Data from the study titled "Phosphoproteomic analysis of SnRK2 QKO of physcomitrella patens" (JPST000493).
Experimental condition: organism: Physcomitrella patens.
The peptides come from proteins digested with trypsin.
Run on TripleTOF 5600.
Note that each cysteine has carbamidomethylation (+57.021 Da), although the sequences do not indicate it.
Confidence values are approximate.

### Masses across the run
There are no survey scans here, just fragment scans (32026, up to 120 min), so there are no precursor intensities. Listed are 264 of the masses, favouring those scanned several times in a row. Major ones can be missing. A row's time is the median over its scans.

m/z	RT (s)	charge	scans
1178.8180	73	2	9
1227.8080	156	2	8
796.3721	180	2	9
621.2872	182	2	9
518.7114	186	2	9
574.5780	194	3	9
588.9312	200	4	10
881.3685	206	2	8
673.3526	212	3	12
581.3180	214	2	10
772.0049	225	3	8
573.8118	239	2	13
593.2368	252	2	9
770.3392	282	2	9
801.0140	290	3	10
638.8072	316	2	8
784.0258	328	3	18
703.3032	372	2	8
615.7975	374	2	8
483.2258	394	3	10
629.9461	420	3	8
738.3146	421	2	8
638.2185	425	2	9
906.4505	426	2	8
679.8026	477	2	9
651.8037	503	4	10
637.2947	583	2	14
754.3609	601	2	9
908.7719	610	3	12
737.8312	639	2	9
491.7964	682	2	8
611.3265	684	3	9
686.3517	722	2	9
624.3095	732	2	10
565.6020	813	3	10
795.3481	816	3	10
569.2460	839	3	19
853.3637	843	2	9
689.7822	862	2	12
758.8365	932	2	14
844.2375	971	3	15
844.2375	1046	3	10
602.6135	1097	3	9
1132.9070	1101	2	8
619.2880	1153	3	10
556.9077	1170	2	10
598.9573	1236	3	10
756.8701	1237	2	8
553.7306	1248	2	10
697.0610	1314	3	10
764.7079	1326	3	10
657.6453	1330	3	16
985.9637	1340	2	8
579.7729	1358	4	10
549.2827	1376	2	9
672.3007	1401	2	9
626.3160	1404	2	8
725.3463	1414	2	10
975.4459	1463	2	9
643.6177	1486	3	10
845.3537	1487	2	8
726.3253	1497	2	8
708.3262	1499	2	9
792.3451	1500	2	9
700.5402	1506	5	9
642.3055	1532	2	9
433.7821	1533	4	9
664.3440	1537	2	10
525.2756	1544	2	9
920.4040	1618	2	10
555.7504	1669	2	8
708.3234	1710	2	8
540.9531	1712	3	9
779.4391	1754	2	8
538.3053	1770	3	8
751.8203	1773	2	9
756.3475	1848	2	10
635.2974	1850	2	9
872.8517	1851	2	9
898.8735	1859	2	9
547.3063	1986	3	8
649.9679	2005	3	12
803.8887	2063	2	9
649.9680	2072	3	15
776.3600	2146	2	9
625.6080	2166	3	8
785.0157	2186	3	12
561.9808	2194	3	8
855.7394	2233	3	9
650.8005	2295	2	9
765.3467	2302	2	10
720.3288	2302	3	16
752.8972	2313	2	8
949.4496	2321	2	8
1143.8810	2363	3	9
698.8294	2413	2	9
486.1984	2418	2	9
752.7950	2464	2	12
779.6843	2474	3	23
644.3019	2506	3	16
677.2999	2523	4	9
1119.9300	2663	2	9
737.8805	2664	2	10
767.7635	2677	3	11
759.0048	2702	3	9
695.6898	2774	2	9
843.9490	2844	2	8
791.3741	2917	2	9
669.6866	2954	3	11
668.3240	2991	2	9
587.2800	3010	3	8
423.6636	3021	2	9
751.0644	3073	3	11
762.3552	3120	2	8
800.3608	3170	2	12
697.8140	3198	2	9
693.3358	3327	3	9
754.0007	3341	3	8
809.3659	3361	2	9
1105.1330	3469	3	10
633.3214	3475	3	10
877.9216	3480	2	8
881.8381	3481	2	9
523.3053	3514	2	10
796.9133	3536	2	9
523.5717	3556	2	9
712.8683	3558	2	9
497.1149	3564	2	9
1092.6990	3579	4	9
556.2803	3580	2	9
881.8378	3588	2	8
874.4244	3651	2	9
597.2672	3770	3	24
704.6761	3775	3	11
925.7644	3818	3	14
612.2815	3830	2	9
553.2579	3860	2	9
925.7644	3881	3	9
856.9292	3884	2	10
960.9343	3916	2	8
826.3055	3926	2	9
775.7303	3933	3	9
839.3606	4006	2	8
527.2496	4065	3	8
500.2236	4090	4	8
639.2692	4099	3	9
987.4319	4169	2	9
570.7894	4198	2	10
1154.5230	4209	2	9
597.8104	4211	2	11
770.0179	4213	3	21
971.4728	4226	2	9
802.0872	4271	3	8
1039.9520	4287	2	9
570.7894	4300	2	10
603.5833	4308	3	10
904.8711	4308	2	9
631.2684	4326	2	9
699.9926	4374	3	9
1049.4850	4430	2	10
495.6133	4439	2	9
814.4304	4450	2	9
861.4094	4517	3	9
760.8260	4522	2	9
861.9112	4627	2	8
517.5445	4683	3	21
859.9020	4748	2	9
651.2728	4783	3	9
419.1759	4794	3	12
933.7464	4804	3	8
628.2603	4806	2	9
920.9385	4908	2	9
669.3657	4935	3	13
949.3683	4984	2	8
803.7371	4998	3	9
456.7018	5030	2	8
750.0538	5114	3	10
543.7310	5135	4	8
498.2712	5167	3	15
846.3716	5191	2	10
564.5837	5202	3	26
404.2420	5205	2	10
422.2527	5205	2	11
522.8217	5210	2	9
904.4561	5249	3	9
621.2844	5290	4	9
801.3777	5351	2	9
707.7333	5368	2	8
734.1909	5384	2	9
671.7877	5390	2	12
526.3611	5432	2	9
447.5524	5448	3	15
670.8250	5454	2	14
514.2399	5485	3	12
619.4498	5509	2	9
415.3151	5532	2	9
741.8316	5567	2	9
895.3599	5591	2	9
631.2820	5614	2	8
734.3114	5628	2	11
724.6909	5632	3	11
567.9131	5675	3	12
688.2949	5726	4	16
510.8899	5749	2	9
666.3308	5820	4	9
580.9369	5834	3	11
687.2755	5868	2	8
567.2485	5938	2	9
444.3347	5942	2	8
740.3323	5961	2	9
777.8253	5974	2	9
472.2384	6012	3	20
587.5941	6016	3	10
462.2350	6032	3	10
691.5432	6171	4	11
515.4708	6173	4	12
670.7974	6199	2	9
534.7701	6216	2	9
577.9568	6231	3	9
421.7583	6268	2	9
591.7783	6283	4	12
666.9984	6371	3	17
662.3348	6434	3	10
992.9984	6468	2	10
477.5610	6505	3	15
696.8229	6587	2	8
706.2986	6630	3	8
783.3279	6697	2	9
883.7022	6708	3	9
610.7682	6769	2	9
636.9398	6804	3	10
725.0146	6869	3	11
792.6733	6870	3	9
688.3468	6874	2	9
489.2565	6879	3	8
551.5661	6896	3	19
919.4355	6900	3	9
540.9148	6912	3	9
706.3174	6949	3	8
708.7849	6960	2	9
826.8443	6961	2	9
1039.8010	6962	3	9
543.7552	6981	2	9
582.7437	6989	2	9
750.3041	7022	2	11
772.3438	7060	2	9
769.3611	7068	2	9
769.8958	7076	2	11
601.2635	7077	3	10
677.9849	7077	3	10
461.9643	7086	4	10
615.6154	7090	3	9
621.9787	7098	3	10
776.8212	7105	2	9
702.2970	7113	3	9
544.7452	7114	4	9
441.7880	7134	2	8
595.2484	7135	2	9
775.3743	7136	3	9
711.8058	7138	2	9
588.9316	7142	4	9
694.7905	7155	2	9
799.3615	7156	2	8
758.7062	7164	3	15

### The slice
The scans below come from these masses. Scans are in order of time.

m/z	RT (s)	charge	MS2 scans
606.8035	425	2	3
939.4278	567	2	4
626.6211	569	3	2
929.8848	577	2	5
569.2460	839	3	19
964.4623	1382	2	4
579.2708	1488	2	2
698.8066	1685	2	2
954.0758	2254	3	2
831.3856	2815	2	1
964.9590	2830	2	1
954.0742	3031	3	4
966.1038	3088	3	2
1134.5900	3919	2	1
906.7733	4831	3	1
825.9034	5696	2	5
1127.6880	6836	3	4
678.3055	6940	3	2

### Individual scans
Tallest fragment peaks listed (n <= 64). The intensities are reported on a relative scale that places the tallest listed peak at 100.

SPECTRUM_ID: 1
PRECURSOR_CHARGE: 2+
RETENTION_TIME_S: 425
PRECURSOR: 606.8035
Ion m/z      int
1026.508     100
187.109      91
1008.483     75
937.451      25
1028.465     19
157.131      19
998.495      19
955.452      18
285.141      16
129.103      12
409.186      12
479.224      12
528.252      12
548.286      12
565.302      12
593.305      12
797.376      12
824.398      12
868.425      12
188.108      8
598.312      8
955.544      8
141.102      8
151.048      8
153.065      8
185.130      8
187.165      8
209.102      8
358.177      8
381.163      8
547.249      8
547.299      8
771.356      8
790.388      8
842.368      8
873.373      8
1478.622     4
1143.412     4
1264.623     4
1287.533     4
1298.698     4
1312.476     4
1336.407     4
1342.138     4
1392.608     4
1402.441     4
Labelled peaks: 157.131 a2, 185.130 b2, 187.109 y2, 409.186 int GVDH, 593.305 b6, 868.425 b9, 937.451 b10-H2O, 955.452 b10, 1008.483 b11-H2O, 1026.508 b11, 1028.465 y11
Best hit: AIGVDHFGASAPA 75%

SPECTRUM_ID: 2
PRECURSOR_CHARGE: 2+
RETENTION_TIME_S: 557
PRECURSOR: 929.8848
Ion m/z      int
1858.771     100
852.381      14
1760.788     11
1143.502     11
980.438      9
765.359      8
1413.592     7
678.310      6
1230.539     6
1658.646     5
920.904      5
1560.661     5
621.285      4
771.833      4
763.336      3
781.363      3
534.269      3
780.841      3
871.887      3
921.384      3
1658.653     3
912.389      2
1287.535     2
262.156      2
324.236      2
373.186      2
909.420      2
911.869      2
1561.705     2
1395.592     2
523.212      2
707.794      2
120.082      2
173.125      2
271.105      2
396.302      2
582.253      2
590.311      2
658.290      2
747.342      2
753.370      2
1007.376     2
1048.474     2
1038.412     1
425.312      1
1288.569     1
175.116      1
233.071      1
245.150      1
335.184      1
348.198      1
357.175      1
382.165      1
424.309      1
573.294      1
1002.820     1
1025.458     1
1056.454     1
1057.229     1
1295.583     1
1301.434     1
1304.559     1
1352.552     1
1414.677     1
Labelled peaks: 120.082 imm F, 175.116 y1, 262.156 y2, 348.198 b3, 373.186 y4-NH3, 534.269 y6, 621.285 y7, 678.310 y8, 747.342 y9-H2O, 765.359 y9, 780.841 y17-H3PO4^2, 781.363 b8-H3PO4, 852.381 y10, 909.420 b9-H3PO4, 921.384 p-NH3^2, 980.438 y11, 1007.376 b9, 1143.502 y12, 1230.539 y13, 1287.535 y14, 1413.592 y16-H3PO4, 1560.661 y17-H3PO4, 1658.646 y17, 1858.771 p
Best hit: SIFGS[Phospho]GSYQSSGSGSGASR 98%

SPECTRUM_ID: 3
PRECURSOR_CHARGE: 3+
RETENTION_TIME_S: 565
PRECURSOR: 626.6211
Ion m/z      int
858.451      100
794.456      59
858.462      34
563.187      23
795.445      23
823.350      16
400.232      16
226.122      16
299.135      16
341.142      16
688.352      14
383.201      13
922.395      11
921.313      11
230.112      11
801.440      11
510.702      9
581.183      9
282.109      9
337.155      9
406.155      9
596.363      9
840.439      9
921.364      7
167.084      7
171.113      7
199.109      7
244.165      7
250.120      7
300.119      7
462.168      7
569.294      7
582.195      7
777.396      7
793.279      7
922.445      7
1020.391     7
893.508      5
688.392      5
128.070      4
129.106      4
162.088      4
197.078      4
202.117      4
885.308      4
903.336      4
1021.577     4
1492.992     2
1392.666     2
Labelled peaks: 202.117 a2, 230.112 b2, 282.109 int SPD-H2O, 299.135 b3-H3PO4, 300.119 int SPD, 383.201 y3-NH3, 400.232 y3, 563.187 b5-H2O, 793.279 b7, 794.456 y7-CH4SO, 823.350 b8-H3PO4, 840.439 y7-H2O, 858.451 y7, 903.336 b8-H2O, 922.445 b9-H3PO4, 1020.391 b9, 1021.577 y9-CH4SO
Best hit: TQS[Phospho]PSPDQVPTM[Oxidation]IPQR 70%; or TQSPS[Phospho]PDQVPTM[Oxidation]IPQR 15%
The doubt is over which residue is modified.

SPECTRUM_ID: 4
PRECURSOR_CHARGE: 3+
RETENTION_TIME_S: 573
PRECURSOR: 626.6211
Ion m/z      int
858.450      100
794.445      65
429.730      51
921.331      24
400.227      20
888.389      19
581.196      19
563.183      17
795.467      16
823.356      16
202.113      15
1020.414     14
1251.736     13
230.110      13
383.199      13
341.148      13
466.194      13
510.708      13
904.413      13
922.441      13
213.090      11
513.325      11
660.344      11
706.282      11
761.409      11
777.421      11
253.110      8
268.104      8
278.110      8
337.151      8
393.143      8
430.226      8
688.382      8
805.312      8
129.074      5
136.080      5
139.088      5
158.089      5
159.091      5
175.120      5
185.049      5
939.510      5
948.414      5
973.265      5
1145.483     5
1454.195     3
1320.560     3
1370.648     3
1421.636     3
Labelled peaks: 175.120 y1, 213.090 b2-NH3, 230.110 b2, 383.199 y3-NH3, 400.227 y3, 429.730 y7^2, 563.183 b5-H2O, 581.196 b5, 660.344 y5, 761.409 y6, 823.356 b8-H3PO4, 858.450 y7, 921.331 b8, 922.441 b9-H3PO4, 939.510 y8-H2O, 1020.414 b9
Best hit: TQS[Phospho]PSPDQVPTM[Oxidation]IPQR 65%; or TQSPS[Phospho]PDQVPTM[Oxidation]IPQR 30%
The doubt is over which residue is modified.

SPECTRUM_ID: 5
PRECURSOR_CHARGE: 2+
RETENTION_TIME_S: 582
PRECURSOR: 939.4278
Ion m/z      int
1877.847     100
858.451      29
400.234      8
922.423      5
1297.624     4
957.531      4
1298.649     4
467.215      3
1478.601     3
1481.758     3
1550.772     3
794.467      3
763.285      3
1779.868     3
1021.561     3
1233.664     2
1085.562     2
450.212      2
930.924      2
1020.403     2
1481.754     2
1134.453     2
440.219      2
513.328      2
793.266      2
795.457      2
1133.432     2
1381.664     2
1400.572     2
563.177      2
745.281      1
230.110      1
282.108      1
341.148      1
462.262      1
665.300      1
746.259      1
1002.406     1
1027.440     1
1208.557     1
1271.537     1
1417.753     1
Labelled peaks: 230.110 b2, 341.148 int PDQ, 400.234 y3, 563.177 b5-H2O, 793.266 b7, 858.451 y7, 922.423 b9-H3PO4, 930.924 p-NH3^2, 957.531 y8, 1002.406 b9-H2O, 1020.403 b9, 1085.562 y9, 1233.664 y11-CH4SO, 1478.601 b13, 1481.754 y13, 1550.772 y14-H3PO4, 1877.847 p
Best hit: TQS[Phospho]PSPDQVPTM[Oxidation]IPQR 85%

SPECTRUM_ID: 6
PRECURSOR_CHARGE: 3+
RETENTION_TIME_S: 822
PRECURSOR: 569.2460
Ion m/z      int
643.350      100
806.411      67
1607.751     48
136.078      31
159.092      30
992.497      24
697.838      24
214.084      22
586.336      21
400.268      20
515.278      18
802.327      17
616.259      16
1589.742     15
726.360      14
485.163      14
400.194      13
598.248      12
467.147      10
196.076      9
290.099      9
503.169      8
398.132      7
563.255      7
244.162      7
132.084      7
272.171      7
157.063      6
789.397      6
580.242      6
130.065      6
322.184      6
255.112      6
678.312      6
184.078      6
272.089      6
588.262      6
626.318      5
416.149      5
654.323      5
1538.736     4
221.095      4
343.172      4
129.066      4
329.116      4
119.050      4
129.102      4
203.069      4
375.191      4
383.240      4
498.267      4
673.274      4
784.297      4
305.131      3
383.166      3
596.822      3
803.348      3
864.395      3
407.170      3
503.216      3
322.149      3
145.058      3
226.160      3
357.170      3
Labelled peaks: 129.066 int GA, 129.102 y1-H2O, 136.078 imm Y, 157.063 b2-H3PO4, 159.092 imm W, 203.069 int SD, 214.084 b3-H3PO4, 221.095 int YG, 244.162 y2, 272.089 int SDS-H2O, 290.099 int SDS, 322.184 y6^2, 343.172 int ADR, 383.240 y3-NH3, 400.194 int GADR, 400.268 y3, 407.170 int WYG, 416.149 b5-H3PO4, 498.267 y4-NH3, 503.169 b6-H3PO4, 586.336 y5, 616.259 b7-H3PO4, 626.318 y6-NH3, 643.350 y6, 654.323 y11^2, 697.838 y12^2, 726.360 y13^2, 789.397 y7-NH3, 802.327 b8-H3PO4, 806.411 y7, 992.497 y8, 1538.736 y14
Best hit: S[Phospho]SGSDSIWYGADRPK 55%; or SS[Phospho]GSDSIWYGADRPK 45%
The doubt is over which residue is modified.

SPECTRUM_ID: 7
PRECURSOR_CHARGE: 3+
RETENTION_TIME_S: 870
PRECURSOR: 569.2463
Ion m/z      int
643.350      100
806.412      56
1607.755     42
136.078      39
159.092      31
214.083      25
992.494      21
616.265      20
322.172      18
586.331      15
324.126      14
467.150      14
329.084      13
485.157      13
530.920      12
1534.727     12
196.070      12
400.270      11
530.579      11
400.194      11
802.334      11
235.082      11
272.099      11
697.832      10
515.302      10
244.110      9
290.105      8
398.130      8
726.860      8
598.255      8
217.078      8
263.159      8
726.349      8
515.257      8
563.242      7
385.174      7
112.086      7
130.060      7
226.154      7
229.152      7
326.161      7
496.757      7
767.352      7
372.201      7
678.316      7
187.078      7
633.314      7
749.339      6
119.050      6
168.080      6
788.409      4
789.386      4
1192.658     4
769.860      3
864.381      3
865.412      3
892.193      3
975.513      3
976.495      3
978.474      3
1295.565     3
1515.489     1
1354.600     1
Labelled peaks: 112.086 imm R-NH3, 136.078 imm Y, 159.092 imm W, 214.083 b3-H3PO4, 226.154 y2-H2O, 400.194 int GADR, 400.270 y3, 496.757 y8^2, 515.302 y4, 563.242 p-H2O^3, 586.331 y5, 616.265 b7-H3PO4, 643.350 y6, 697.832 y12^2, 726.349 y13^2, 769.860 y14^2, 788.409 y7-H2O, 789.386 y7-NH3, 802.334 b8-H3PO4, 806.412 y7, 992.494 y8
Best hit: S[Phospho]SGSDSIWYGADRPK 80%; or SS[Phospho]GSDSIWYGADRPK 15%
The doubt is over which residue is modified.

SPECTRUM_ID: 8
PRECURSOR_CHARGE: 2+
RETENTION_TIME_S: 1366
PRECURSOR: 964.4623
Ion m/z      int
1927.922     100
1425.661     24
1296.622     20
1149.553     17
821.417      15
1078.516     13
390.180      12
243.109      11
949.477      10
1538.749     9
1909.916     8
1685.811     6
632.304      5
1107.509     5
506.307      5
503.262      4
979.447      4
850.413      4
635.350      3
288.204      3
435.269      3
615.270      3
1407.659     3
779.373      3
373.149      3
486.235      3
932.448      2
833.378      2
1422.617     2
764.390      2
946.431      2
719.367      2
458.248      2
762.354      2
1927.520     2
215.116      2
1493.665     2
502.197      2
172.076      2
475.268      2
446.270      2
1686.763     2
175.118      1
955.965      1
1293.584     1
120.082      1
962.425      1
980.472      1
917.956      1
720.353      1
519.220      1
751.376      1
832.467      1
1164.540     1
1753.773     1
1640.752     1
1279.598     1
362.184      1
Labelled peaks: 120.082 imm F, 175.118 y1, 215.116 a3, 243.109 b3, 288.204 y2, 362.184 a4, 373.149 b4-NH3, 390.180 b4, 435.269 y3, 475.268 a5, 486.235 b5-NH3, 503.262 b5, 506.307 y4, 615.270 b6-NH3, 632.304 b6, 635.350 y5, 751.376 a7, 762.354 b7-NH3, 764.390 y6, 779.373 b7, 821.417 y7, 833.378 b8-NH3, 850.413 b8, 932.448 y8-NH3, 949.477 y8, 955.965 p-NH3^2, 962.425 b9-NH3, 979.447 b9, 1078.516 y9, 1107.509 b10, 1149.553 y10, 1164.540 b11, 1279.598 y11-NH3, 1293.584 b12, 1296.622 y11, 1407.659 y12-H2O, 1422.617 b13, 1425.661 y12, 1493.665 b14, 1538.749 y13, 1640.752 b15, 1685.811 y14, 1927.922 p
Best hit: NGAFIEFAEQGEEAFLR 99%

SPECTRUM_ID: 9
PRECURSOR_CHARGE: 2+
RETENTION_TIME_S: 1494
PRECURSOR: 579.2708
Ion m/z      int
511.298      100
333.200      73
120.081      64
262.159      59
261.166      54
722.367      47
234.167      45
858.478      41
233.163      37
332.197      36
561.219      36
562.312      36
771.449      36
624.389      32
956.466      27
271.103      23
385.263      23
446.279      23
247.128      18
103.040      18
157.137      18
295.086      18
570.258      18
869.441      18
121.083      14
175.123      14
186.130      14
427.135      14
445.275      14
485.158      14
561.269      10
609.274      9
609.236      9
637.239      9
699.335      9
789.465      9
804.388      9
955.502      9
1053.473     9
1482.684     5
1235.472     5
Labelled peaks: 120.081 imm F, 121.083 imm F isotope, 175.123 y1, 271.103 b3-H2O, 385.263 y3, 511.298 y5-H3PO4, 570.258 p-H2O^2, 609.274 y5, 624.389 y6-H3PO4, 722.367 y6, 771.449 y7-H3PO4, 858.478 y8-H3PO4, 869.441 y7, 956.466 y8
Best hit: NSSFIGS[Phospho]PLR 99%

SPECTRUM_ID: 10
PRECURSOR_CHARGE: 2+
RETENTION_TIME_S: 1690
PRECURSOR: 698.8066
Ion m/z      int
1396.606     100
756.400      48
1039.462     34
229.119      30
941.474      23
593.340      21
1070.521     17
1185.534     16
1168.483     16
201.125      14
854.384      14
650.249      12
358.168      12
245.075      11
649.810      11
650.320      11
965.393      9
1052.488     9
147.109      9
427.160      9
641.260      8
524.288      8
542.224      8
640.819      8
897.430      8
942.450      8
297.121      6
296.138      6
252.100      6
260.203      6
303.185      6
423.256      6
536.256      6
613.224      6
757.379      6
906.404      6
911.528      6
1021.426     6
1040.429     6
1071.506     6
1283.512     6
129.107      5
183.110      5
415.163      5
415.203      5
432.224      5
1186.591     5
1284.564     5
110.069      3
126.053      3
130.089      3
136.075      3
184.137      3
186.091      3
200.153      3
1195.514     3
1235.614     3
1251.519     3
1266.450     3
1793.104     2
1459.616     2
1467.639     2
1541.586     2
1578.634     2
Labelled peaks: 136.075 imm Y, 201.125 a2, 229.119 b2, 245.075 int DE, 423.256 y3, 593.340 y5-H3PO4, 649.810 p-H3PO4^2, 756.400 y6-H3PO4, 854.384 y6, 941.474 y8-H3PO4, 965.393 y7-NH3, 1021.426 y8-H2O, 1039.462 y8, 1070.521 y9-H3PO4, 1168.483 y9, 1185.534 y10-H3PO4, 1283.512 y10, 1396.606 p
Best hit: LDEGQYS[Phospho]TYIK 80%; or LDEGQYST[Phospho]YIK 20%
The doubt is over which residue is modified.

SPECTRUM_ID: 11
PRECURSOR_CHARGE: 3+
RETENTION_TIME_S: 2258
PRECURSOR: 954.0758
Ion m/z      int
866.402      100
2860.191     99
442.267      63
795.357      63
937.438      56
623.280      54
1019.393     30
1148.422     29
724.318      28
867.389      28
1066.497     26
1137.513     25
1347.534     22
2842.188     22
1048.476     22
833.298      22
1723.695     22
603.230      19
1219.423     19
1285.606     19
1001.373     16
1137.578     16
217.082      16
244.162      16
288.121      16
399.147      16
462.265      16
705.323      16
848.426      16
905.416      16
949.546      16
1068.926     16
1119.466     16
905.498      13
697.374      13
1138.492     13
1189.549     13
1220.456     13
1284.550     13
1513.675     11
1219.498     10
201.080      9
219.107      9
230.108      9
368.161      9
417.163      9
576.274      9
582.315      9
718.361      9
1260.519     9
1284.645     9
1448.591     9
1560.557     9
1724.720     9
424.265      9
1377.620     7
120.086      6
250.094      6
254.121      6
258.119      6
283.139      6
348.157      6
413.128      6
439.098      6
Labelled peaks: 217.082 b2, 244.162 y2, 288.121 b3, 348.157 int FAE, 399.147 b4-H2O, 417.163 b4, 442.267 y4, 603.230 b6, 623.280 y5, 697.374 y7-H3PO4, 724.318 y6, 795.357 y7, 866.402 y8, 937.438 y9, 1001.373 b10-H2O, 1019.393 b10, 1048.476 y10-H2O, 1066.497 y10, 1137.513 y11, 1148.422 b11, 1347.534 b13, 1448.591 b14, 1513.675 y14, 1723.695 b16, 2860.191 p
Best hit: SEAEGEDDSVEAQTQFAEAAATT[Phospho]PTPK 95%

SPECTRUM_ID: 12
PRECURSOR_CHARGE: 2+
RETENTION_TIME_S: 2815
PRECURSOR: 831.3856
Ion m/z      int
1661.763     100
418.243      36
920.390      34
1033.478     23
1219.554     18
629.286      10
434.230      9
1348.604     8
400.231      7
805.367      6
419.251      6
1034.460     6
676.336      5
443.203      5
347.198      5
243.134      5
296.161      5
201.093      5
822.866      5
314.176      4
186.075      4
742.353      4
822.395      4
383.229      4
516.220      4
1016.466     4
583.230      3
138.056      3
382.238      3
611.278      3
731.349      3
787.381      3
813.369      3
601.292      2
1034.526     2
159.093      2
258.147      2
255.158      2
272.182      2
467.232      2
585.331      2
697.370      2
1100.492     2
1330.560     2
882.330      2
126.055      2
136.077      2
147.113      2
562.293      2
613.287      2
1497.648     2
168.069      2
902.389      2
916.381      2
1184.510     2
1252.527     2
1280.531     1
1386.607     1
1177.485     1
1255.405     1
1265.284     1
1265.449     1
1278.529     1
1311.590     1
Labelled peaks: 147.113 y1, 159.093 imm W, 243.134 int LE, 258.147 y2-H2O, 296.161 b3-H2O, 314.176 b3, 347.198 y3, 434.230 y4, 562.293 y5, 611.278 b5-H2O, 629.286 b5, 676.336 y6, 731.349 y12^2, 805.367 y7, 822.395 p-H2O^2, 822.866 p-NH3^2, 902.389 y8-H2O, 920.390 y8, 1016.466 y9-NH3, 1033.478 y9, 1100.492 b9, 1219.554 y10, 1348.604 y11, 1386.607 b12, 1497.648 b13-H2O, 1661.763 p
Best hit: EALEWLDENQSAEK 99%

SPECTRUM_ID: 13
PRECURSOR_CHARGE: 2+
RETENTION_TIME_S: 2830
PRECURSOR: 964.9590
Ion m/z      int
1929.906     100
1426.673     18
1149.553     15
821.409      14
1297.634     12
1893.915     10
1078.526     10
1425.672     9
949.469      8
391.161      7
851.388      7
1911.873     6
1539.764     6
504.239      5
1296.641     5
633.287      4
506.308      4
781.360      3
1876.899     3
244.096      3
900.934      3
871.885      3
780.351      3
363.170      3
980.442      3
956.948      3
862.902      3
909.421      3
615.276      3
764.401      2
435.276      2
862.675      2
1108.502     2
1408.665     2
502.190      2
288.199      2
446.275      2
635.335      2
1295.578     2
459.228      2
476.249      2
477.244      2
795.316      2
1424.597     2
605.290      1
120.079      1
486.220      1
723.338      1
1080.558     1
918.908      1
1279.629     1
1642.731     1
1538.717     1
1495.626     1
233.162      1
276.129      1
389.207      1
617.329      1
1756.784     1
Compared with scan 8, the neutral mass is about 0.99 Da heavier. The peaks in common include that scan's y4, y6, y7, y8, y9, y10, y11 and y12. Moved by the same mass: that scan's b3 to 244.096, b6 to 633.287, b7 to 780.351, b8 to 851.388, b9 to 980.442.
Labelled peaks: 120.079 imm F, 244.096 b3, 288.199 y2, 391.161 b4, 435.276 y3, 476.249 a5, 504.239 b5, 506.308 y4, 605.290 a6, 615.276 b6-H2O, 617.329 y5-H2O, 633.287 b6, 764.401 y6, 780.351 b7, 821.409 y7, 851.388 b8, 949.469 y8, 980.442 b9, 1078.526 y9, 1108.502 b10, 1149.553 y10, 1296.641 y11, 1408.665 y12-NH3, 1425.672 y12
Best hit: N[Deamidated]GAFIEFAEQGEEAFLR 98%

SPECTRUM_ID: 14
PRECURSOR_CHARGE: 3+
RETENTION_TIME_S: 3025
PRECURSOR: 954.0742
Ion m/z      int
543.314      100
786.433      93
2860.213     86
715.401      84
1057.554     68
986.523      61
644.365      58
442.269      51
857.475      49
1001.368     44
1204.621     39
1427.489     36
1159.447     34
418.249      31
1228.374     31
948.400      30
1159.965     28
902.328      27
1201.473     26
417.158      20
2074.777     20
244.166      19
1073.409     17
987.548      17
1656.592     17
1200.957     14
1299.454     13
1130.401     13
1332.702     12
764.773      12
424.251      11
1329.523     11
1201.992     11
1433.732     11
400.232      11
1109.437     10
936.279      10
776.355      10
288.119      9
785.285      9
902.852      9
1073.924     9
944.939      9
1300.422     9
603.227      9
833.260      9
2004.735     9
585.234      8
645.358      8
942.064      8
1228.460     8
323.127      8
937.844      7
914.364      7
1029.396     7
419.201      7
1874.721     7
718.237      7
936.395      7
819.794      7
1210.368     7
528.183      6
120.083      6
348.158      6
The same precursor as scan 11, but 13 min later. A modification may sit on another residue here, which would move the fragments between the two sites. Shared peaks include that scan's b3, b4, b6, y2 and y4.
Labelled peaks: 120.083 imm F, 244.166 y2, 288.119 b3, 348.158 int FAE, 417.158 b4, 424.251 y4-H2O, 442.269 y4, 543.314 y5, 603.227 b6, 644.365 y6, 715.401 y7, 786.433 y8, 857.475 y9, 948.400 p-NH3^3, 986.523 y10, 1001.368 b10-H3PO4, 1057.554 y11, 1130.401 b11-H3PO4, 1204.621 y12, 1210.368 b11-H2O, 1228.374 b11, 1329.523 b13-H3PO4, 1427.489 b13, 1433.732 y14, 1656.592 b15, 1874.721 b17, 2074.777 b19, 2860.213 p
Best hit: SEAEGEDDS[Phospho]VEAQTQFAEAAATTPTPK 99%

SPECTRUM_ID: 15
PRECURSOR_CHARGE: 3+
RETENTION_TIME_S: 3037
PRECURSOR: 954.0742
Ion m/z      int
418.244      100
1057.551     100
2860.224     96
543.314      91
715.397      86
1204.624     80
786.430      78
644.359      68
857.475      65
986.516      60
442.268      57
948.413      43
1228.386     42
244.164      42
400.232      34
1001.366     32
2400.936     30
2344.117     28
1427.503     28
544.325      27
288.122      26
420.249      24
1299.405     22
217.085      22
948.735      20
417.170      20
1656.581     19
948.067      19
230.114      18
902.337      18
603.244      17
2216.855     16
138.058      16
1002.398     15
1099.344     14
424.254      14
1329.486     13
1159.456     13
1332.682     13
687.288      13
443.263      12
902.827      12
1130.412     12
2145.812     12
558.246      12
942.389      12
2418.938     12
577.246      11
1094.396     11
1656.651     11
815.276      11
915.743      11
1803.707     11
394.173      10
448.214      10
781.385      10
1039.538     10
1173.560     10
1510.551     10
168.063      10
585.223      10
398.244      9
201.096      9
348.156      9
The same precursor as scan 14 and at about the same time. Recurring here: that scan's y5, y6, y7, y8, y9, y10, y11 and y12.
Labelled peaks: 217.085 b2, 230.114 int QT, 244.164 y2, 288.122 b3, 348.156 int FAE, 424.254 y4-H2O, 442.268 y4, 543.314 y5, 585.223 b6-H2O, 644.359 y6, 715.397 y7, 781.385 y15^2, 786.430 y8, 815.276 b8-H2O, 857.475 y9, 948.067 p-H2O^3, 948.413 p-NH3^3, 986.516 y10, 1001.366 b10-H3PO4, 1039.538 y11-H2O, 1057.551 y11, 1099.344 b10, 1130.412 b11-H3PO4, 1173.560 y23-H3PO4^2, 1204.624 y12, 1228.386 b11, 1299.405 b12, 1329.486 b13-H3PO4, 1332.682 y13, 1427.503 b13, 1656.581 b15, 2145.812 b20, 2216.855 b21, 2400.936 b23-H2O, 2418.938 b23
Best hit: SEAEGEDDS[Phospho]VEAQTQFAEAAATTPTPK 90%; or S[Phospho]EAEGEDDSVEAQTQFAEAAATTPTPK 10%
The doubt is over which residue is modified.

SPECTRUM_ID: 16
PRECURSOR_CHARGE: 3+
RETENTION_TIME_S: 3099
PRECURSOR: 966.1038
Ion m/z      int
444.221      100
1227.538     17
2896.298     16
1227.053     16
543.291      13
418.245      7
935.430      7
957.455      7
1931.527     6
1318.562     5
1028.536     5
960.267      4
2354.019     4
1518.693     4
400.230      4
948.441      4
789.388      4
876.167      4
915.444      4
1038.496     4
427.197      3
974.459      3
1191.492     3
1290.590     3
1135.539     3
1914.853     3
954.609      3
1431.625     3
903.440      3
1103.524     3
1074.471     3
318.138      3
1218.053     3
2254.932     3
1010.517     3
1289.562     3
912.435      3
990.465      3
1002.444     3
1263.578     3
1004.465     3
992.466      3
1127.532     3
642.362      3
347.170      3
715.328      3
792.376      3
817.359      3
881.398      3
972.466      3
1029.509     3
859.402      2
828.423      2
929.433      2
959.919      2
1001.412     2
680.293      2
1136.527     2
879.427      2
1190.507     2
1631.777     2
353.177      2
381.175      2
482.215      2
Labelled peaks: 347.170 y3, 427.197 y4-NH3, 444.221 y4, 543.291 y5, 642.362 y6, 972.466 y9-H2O, 990.465 y9, 2254.932 b21, 2354.019 b22, 2896.298 p
Best hit: TTDCTGGILSIQTDQGEEANM[Dioxidation]VVPGDR 40%

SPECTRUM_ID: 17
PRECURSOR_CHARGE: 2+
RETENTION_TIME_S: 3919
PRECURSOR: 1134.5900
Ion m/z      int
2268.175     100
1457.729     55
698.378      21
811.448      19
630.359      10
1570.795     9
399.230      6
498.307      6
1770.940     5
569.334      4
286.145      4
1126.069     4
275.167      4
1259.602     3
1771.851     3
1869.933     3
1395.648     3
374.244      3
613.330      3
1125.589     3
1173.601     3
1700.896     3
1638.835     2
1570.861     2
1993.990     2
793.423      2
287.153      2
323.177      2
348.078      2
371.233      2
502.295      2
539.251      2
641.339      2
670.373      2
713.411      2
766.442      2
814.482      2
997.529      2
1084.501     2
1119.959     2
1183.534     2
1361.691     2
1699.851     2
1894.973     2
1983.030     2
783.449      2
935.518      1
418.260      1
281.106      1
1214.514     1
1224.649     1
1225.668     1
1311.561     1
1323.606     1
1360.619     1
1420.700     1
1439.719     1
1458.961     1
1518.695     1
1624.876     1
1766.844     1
Labelled peaks: 275.167 y2, 286.145 b3, 374.244 y3, 399.230 b4, 502.295 y4, 569.334 b6, 613.330 y5-NH3, 630.359 y5, 698.378 b7, 811.448 b8, 814.482 y7, 1125.589 p-H2O^2, 1126.069 p-NH3^2, 1224.649 b12, 1259.602 y11, 1439.719 y13-H2O, 1457.729 y13, 1570.795 y14, 1638.835 b16, 1699.851 y15, 1869.933 y17, 1894.973 b18, 1983.030 y18, 1993.990 b19, 2268.175 p
Best hit: DAVIVAELPTSQDDAIQQVQK 99%

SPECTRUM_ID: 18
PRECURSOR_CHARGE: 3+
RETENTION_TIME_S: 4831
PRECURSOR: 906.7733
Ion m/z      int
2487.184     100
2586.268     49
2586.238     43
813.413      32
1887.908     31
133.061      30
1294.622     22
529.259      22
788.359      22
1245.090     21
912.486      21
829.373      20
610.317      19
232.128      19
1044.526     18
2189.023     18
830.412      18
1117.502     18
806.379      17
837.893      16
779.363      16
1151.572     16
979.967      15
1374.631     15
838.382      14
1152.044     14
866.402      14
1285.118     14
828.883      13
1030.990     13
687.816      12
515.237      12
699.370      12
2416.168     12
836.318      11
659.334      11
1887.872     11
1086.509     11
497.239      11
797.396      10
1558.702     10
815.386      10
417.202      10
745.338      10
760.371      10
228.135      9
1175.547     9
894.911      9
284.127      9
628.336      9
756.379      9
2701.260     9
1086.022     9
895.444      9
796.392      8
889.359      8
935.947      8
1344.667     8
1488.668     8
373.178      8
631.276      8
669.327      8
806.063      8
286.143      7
Labelled peaks: 133.061 y1, 228.135 int LN, 232.128 y2, 286.143 y3-NH3, 417.202 y4, 631.276 b12^2, 659.334 y6, 687.816 b13^2, 760.371 y7, 779.363 b15-H2O^2, 788.359 b15^2, 813.413 y8-H2O, 828.883 b16-H2O^2, 829.373 b16-NH3^2, 836.318 b7, 837.893 b16^2, 866.402 b17^2, 889.359 b8-H2O, 894.911 b18^2, 912.486 y9-H2O, 935.947 b19-NH3^2, 979.967 b20^2, 1044.526 y11, 1086.022 b22-H2O^2, 1086.509 b22-NH3^2, 1117.502 b10, 1151.572 b23^2, 1285.118 b26-NH3^2, 1344.667 y14, 1374.631 b13, 1488.668 b14, 1558.702 b15-NH3, 1887.908 b19, 2189.023 b22, 2416.168 b24, 2487.184 b25, 2586.238 b26
Best hit: SAEYM[Oxidation]THAPLGSLNSVGGVATEINAVN 95%

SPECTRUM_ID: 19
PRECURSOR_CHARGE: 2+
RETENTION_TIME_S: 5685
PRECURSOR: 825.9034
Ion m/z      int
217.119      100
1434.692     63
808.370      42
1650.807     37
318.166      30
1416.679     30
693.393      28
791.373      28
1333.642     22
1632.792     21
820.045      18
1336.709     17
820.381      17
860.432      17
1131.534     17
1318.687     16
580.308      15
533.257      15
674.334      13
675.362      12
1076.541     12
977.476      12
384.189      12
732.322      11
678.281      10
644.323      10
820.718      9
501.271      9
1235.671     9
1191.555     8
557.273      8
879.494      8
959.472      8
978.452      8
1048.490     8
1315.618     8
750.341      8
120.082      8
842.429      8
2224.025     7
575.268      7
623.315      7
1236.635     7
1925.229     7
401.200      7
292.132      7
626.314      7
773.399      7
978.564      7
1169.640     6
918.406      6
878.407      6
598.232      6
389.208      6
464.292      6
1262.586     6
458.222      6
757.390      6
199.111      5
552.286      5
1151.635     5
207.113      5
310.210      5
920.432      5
Labelled peaks: 199.111 y2-H2O, 217.119 y2, 310.210 int PVI, 318.166 y3, 384.189 b4-H3PO4, 389.208 y4, 575.268 y6, 580.308 b6-H3PO4, 674.334 y7, 678.281 b6, 693.393 b7-H3PO4, 773.399 y8, 791.373 b7, 842.429 y9-H2O, 860.432 y9, 878.407 b8, 879.494 b9-H3PO4, 959.472 b9-H2O, 977.476 b9, 978.564 b10-H3PO4, 1076.541 b10, 1151.635 y12-H2O, 1169.640 y12, 1191.555 b11, 1235.671 b13-H3PO4, 1262.586 b12, 1315.618 b13-H2O, 1333.642 b13, 1336.709 b14-H3PO4, 1416.679 b14-H2O, 1434.692 b14, 1650.807 p
Best hit: LNSS[Phospho]PVISVVDAATPT 85%; or LNS[Phospho]SPVISVVDAATPT 10%
The doubt is over which residue is modified.

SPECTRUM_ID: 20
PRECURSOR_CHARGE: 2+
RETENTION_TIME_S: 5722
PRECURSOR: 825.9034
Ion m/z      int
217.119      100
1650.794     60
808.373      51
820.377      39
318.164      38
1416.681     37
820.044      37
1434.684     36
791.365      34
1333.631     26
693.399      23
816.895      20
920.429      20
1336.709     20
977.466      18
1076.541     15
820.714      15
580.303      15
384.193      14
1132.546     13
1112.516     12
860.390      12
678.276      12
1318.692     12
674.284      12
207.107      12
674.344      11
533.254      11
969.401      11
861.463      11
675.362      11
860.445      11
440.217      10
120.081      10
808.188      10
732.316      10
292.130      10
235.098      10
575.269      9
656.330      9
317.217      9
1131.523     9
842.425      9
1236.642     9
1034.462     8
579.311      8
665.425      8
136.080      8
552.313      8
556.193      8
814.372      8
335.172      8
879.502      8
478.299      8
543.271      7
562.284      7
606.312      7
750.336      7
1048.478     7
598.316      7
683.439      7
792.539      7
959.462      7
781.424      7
The same precursor as scan 19. The peaks in common include scan 19's b10, b13, b14, y2, y3, y6, y7 and y9.
Labelled peaks: 217.119 y2, 318.164 y3, 384.193 b4-H3PO4, 575.269 y6, 580.303 b6-H3PO4, 656.330 y7-H2O, 674.344 y7, 678.276 b6, 693.399 b7-H3PO4, 791.365 b7, 816.895 p-H2O^2, 842.425 y9-H2O, 860.390 b8-H2O, 860.445 y9, 879.502 b9-H3PO4, 959.462 b9-H2O, 977.466 b9, 1076.541 b10, 1333.631 b13, 1336.709 b14-H3PO4, 1416.681 b14-H2O, 1434.684 b14, 1650.794 p
Best hit: LNSS[Phospho]PVISVVDAATPT 80%; or LNS[Phospho]SPVISVVDAATPT 10%
The doubt is over which residue is modified.

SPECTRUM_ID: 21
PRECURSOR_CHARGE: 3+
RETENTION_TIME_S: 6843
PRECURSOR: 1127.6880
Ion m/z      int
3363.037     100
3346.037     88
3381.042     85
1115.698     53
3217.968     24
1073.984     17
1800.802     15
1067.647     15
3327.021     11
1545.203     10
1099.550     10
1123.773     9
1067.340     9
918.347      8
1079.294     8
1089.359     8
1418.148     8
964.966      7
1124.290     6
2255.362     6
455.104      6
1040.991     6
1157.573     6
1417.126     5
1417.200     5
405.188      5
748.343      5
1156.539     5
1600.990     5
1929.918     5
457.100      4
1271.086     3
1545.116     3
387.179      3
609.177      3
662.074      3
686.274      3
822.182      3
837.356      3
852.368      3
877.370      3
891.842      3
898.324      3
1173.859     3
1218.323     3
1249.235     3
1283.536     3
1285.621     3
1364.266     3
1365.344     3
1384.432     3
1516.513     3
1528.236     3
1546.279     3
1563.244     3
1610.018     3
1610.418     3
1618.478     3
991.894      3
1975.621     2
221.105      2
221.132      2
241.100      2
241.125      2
Labelled peaks: nothing assigned
Best hit: unidentified

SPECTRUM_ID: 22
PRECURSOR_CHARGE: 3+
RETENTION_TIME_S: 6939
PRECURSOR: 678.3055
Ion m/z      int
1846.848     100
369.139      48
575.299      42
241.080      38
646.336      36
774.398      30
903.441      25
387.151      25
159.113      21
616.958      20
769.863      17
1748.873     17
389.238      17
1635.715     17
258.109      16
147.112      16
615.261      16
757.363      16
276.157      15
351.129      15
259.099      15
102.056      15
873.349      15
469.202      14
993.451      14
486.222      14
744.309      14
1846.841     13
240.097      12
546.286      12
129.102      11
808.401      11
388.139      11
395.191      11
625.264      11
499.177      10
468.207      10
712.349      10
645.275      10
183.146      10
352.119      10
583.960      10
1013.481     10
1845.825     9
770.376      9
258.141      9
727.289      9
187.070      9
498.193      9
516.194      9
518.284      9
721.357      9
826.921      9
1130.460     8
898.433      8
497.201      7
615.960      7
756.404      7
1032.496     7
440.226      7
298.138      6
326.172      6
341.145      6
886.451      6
Labelled peaks: 102.056 a1, 129.102 y1-H2O, 147.112 y1, 187.070 int GE, 240.097 int EQ-H2O, 241.080 b2-H2O, 258.109 int EQ, 258.141 y2-H2O, 276.157 y2, 369.139 b3-H2O, 387.151 b3, 389.238 y3, 468.207 b4-H2O, 469.202 b4-NH3, 486.222 b4, 516.194 int EEEQ, 518.284 y4, 575.299 y5, 615.261 b5, 646.336 y6, 727.289 b6-NH3, 744.309 b6, 756.404 y7-H2O, 757.363 y7-NH3, 774.398 y7, 873.349 b7, 903.441 y8, 1013.481 y9-H2O, 1130.460 b9
Best hit: EEQVEEEEQEQAGEIEK 90%

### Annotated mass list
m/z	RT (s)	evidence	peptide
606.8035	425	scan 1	AIGVDHFGASAPA (uncertain)
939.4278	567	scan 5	TQS[Phospho]PSPDQVPTM[Oxidation]IPQR
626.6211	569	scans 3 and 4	TQS[Phospho]PSPDQVPTM[Oxidation]IPQR (site uncertain)
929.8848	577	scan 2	SIFGS[Phospho]GSYQSSGSGSGASR
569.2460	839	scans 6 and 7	S[Phospho]SGSDSIWYGADRPK (site uncertain)
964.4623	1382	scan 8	NGAFIEFAEQGEEAFLR
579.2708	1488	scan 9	NSSFIGS[Phospho]PLR
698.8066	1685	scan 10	LDEGQYS[Phospho]TYIK (site uncertain)
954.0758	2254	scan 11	SEAEGEDDSVEAQTQFAEAAATT[Phospho]PTPK
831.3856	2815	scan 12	EALEWLDENQSAEK
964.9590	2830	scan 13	N[Deamidated]GAFIEFAEQGEEAFLR
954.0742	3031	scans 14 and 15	SEAEGEDDS[Phospho]VEAQTQFAEAAATTPTPK
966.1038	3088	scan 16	TTDCTGGILSIQTDQGEEANM[Dioxidation]VVPGDR (only a guess)
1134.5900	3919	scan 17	DAVIVAELPTSQDDAIQQVQK
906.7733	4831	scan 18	SAEYM[Oxidation]THAPLGSLNSVGGVATEINAVN
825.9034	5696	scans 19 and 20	LNSS[Phospho]PVISVVDAATPT (site uncertain)
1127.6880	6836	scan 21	no label
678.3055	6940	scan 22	EEQVEEEEQEQAGEIEK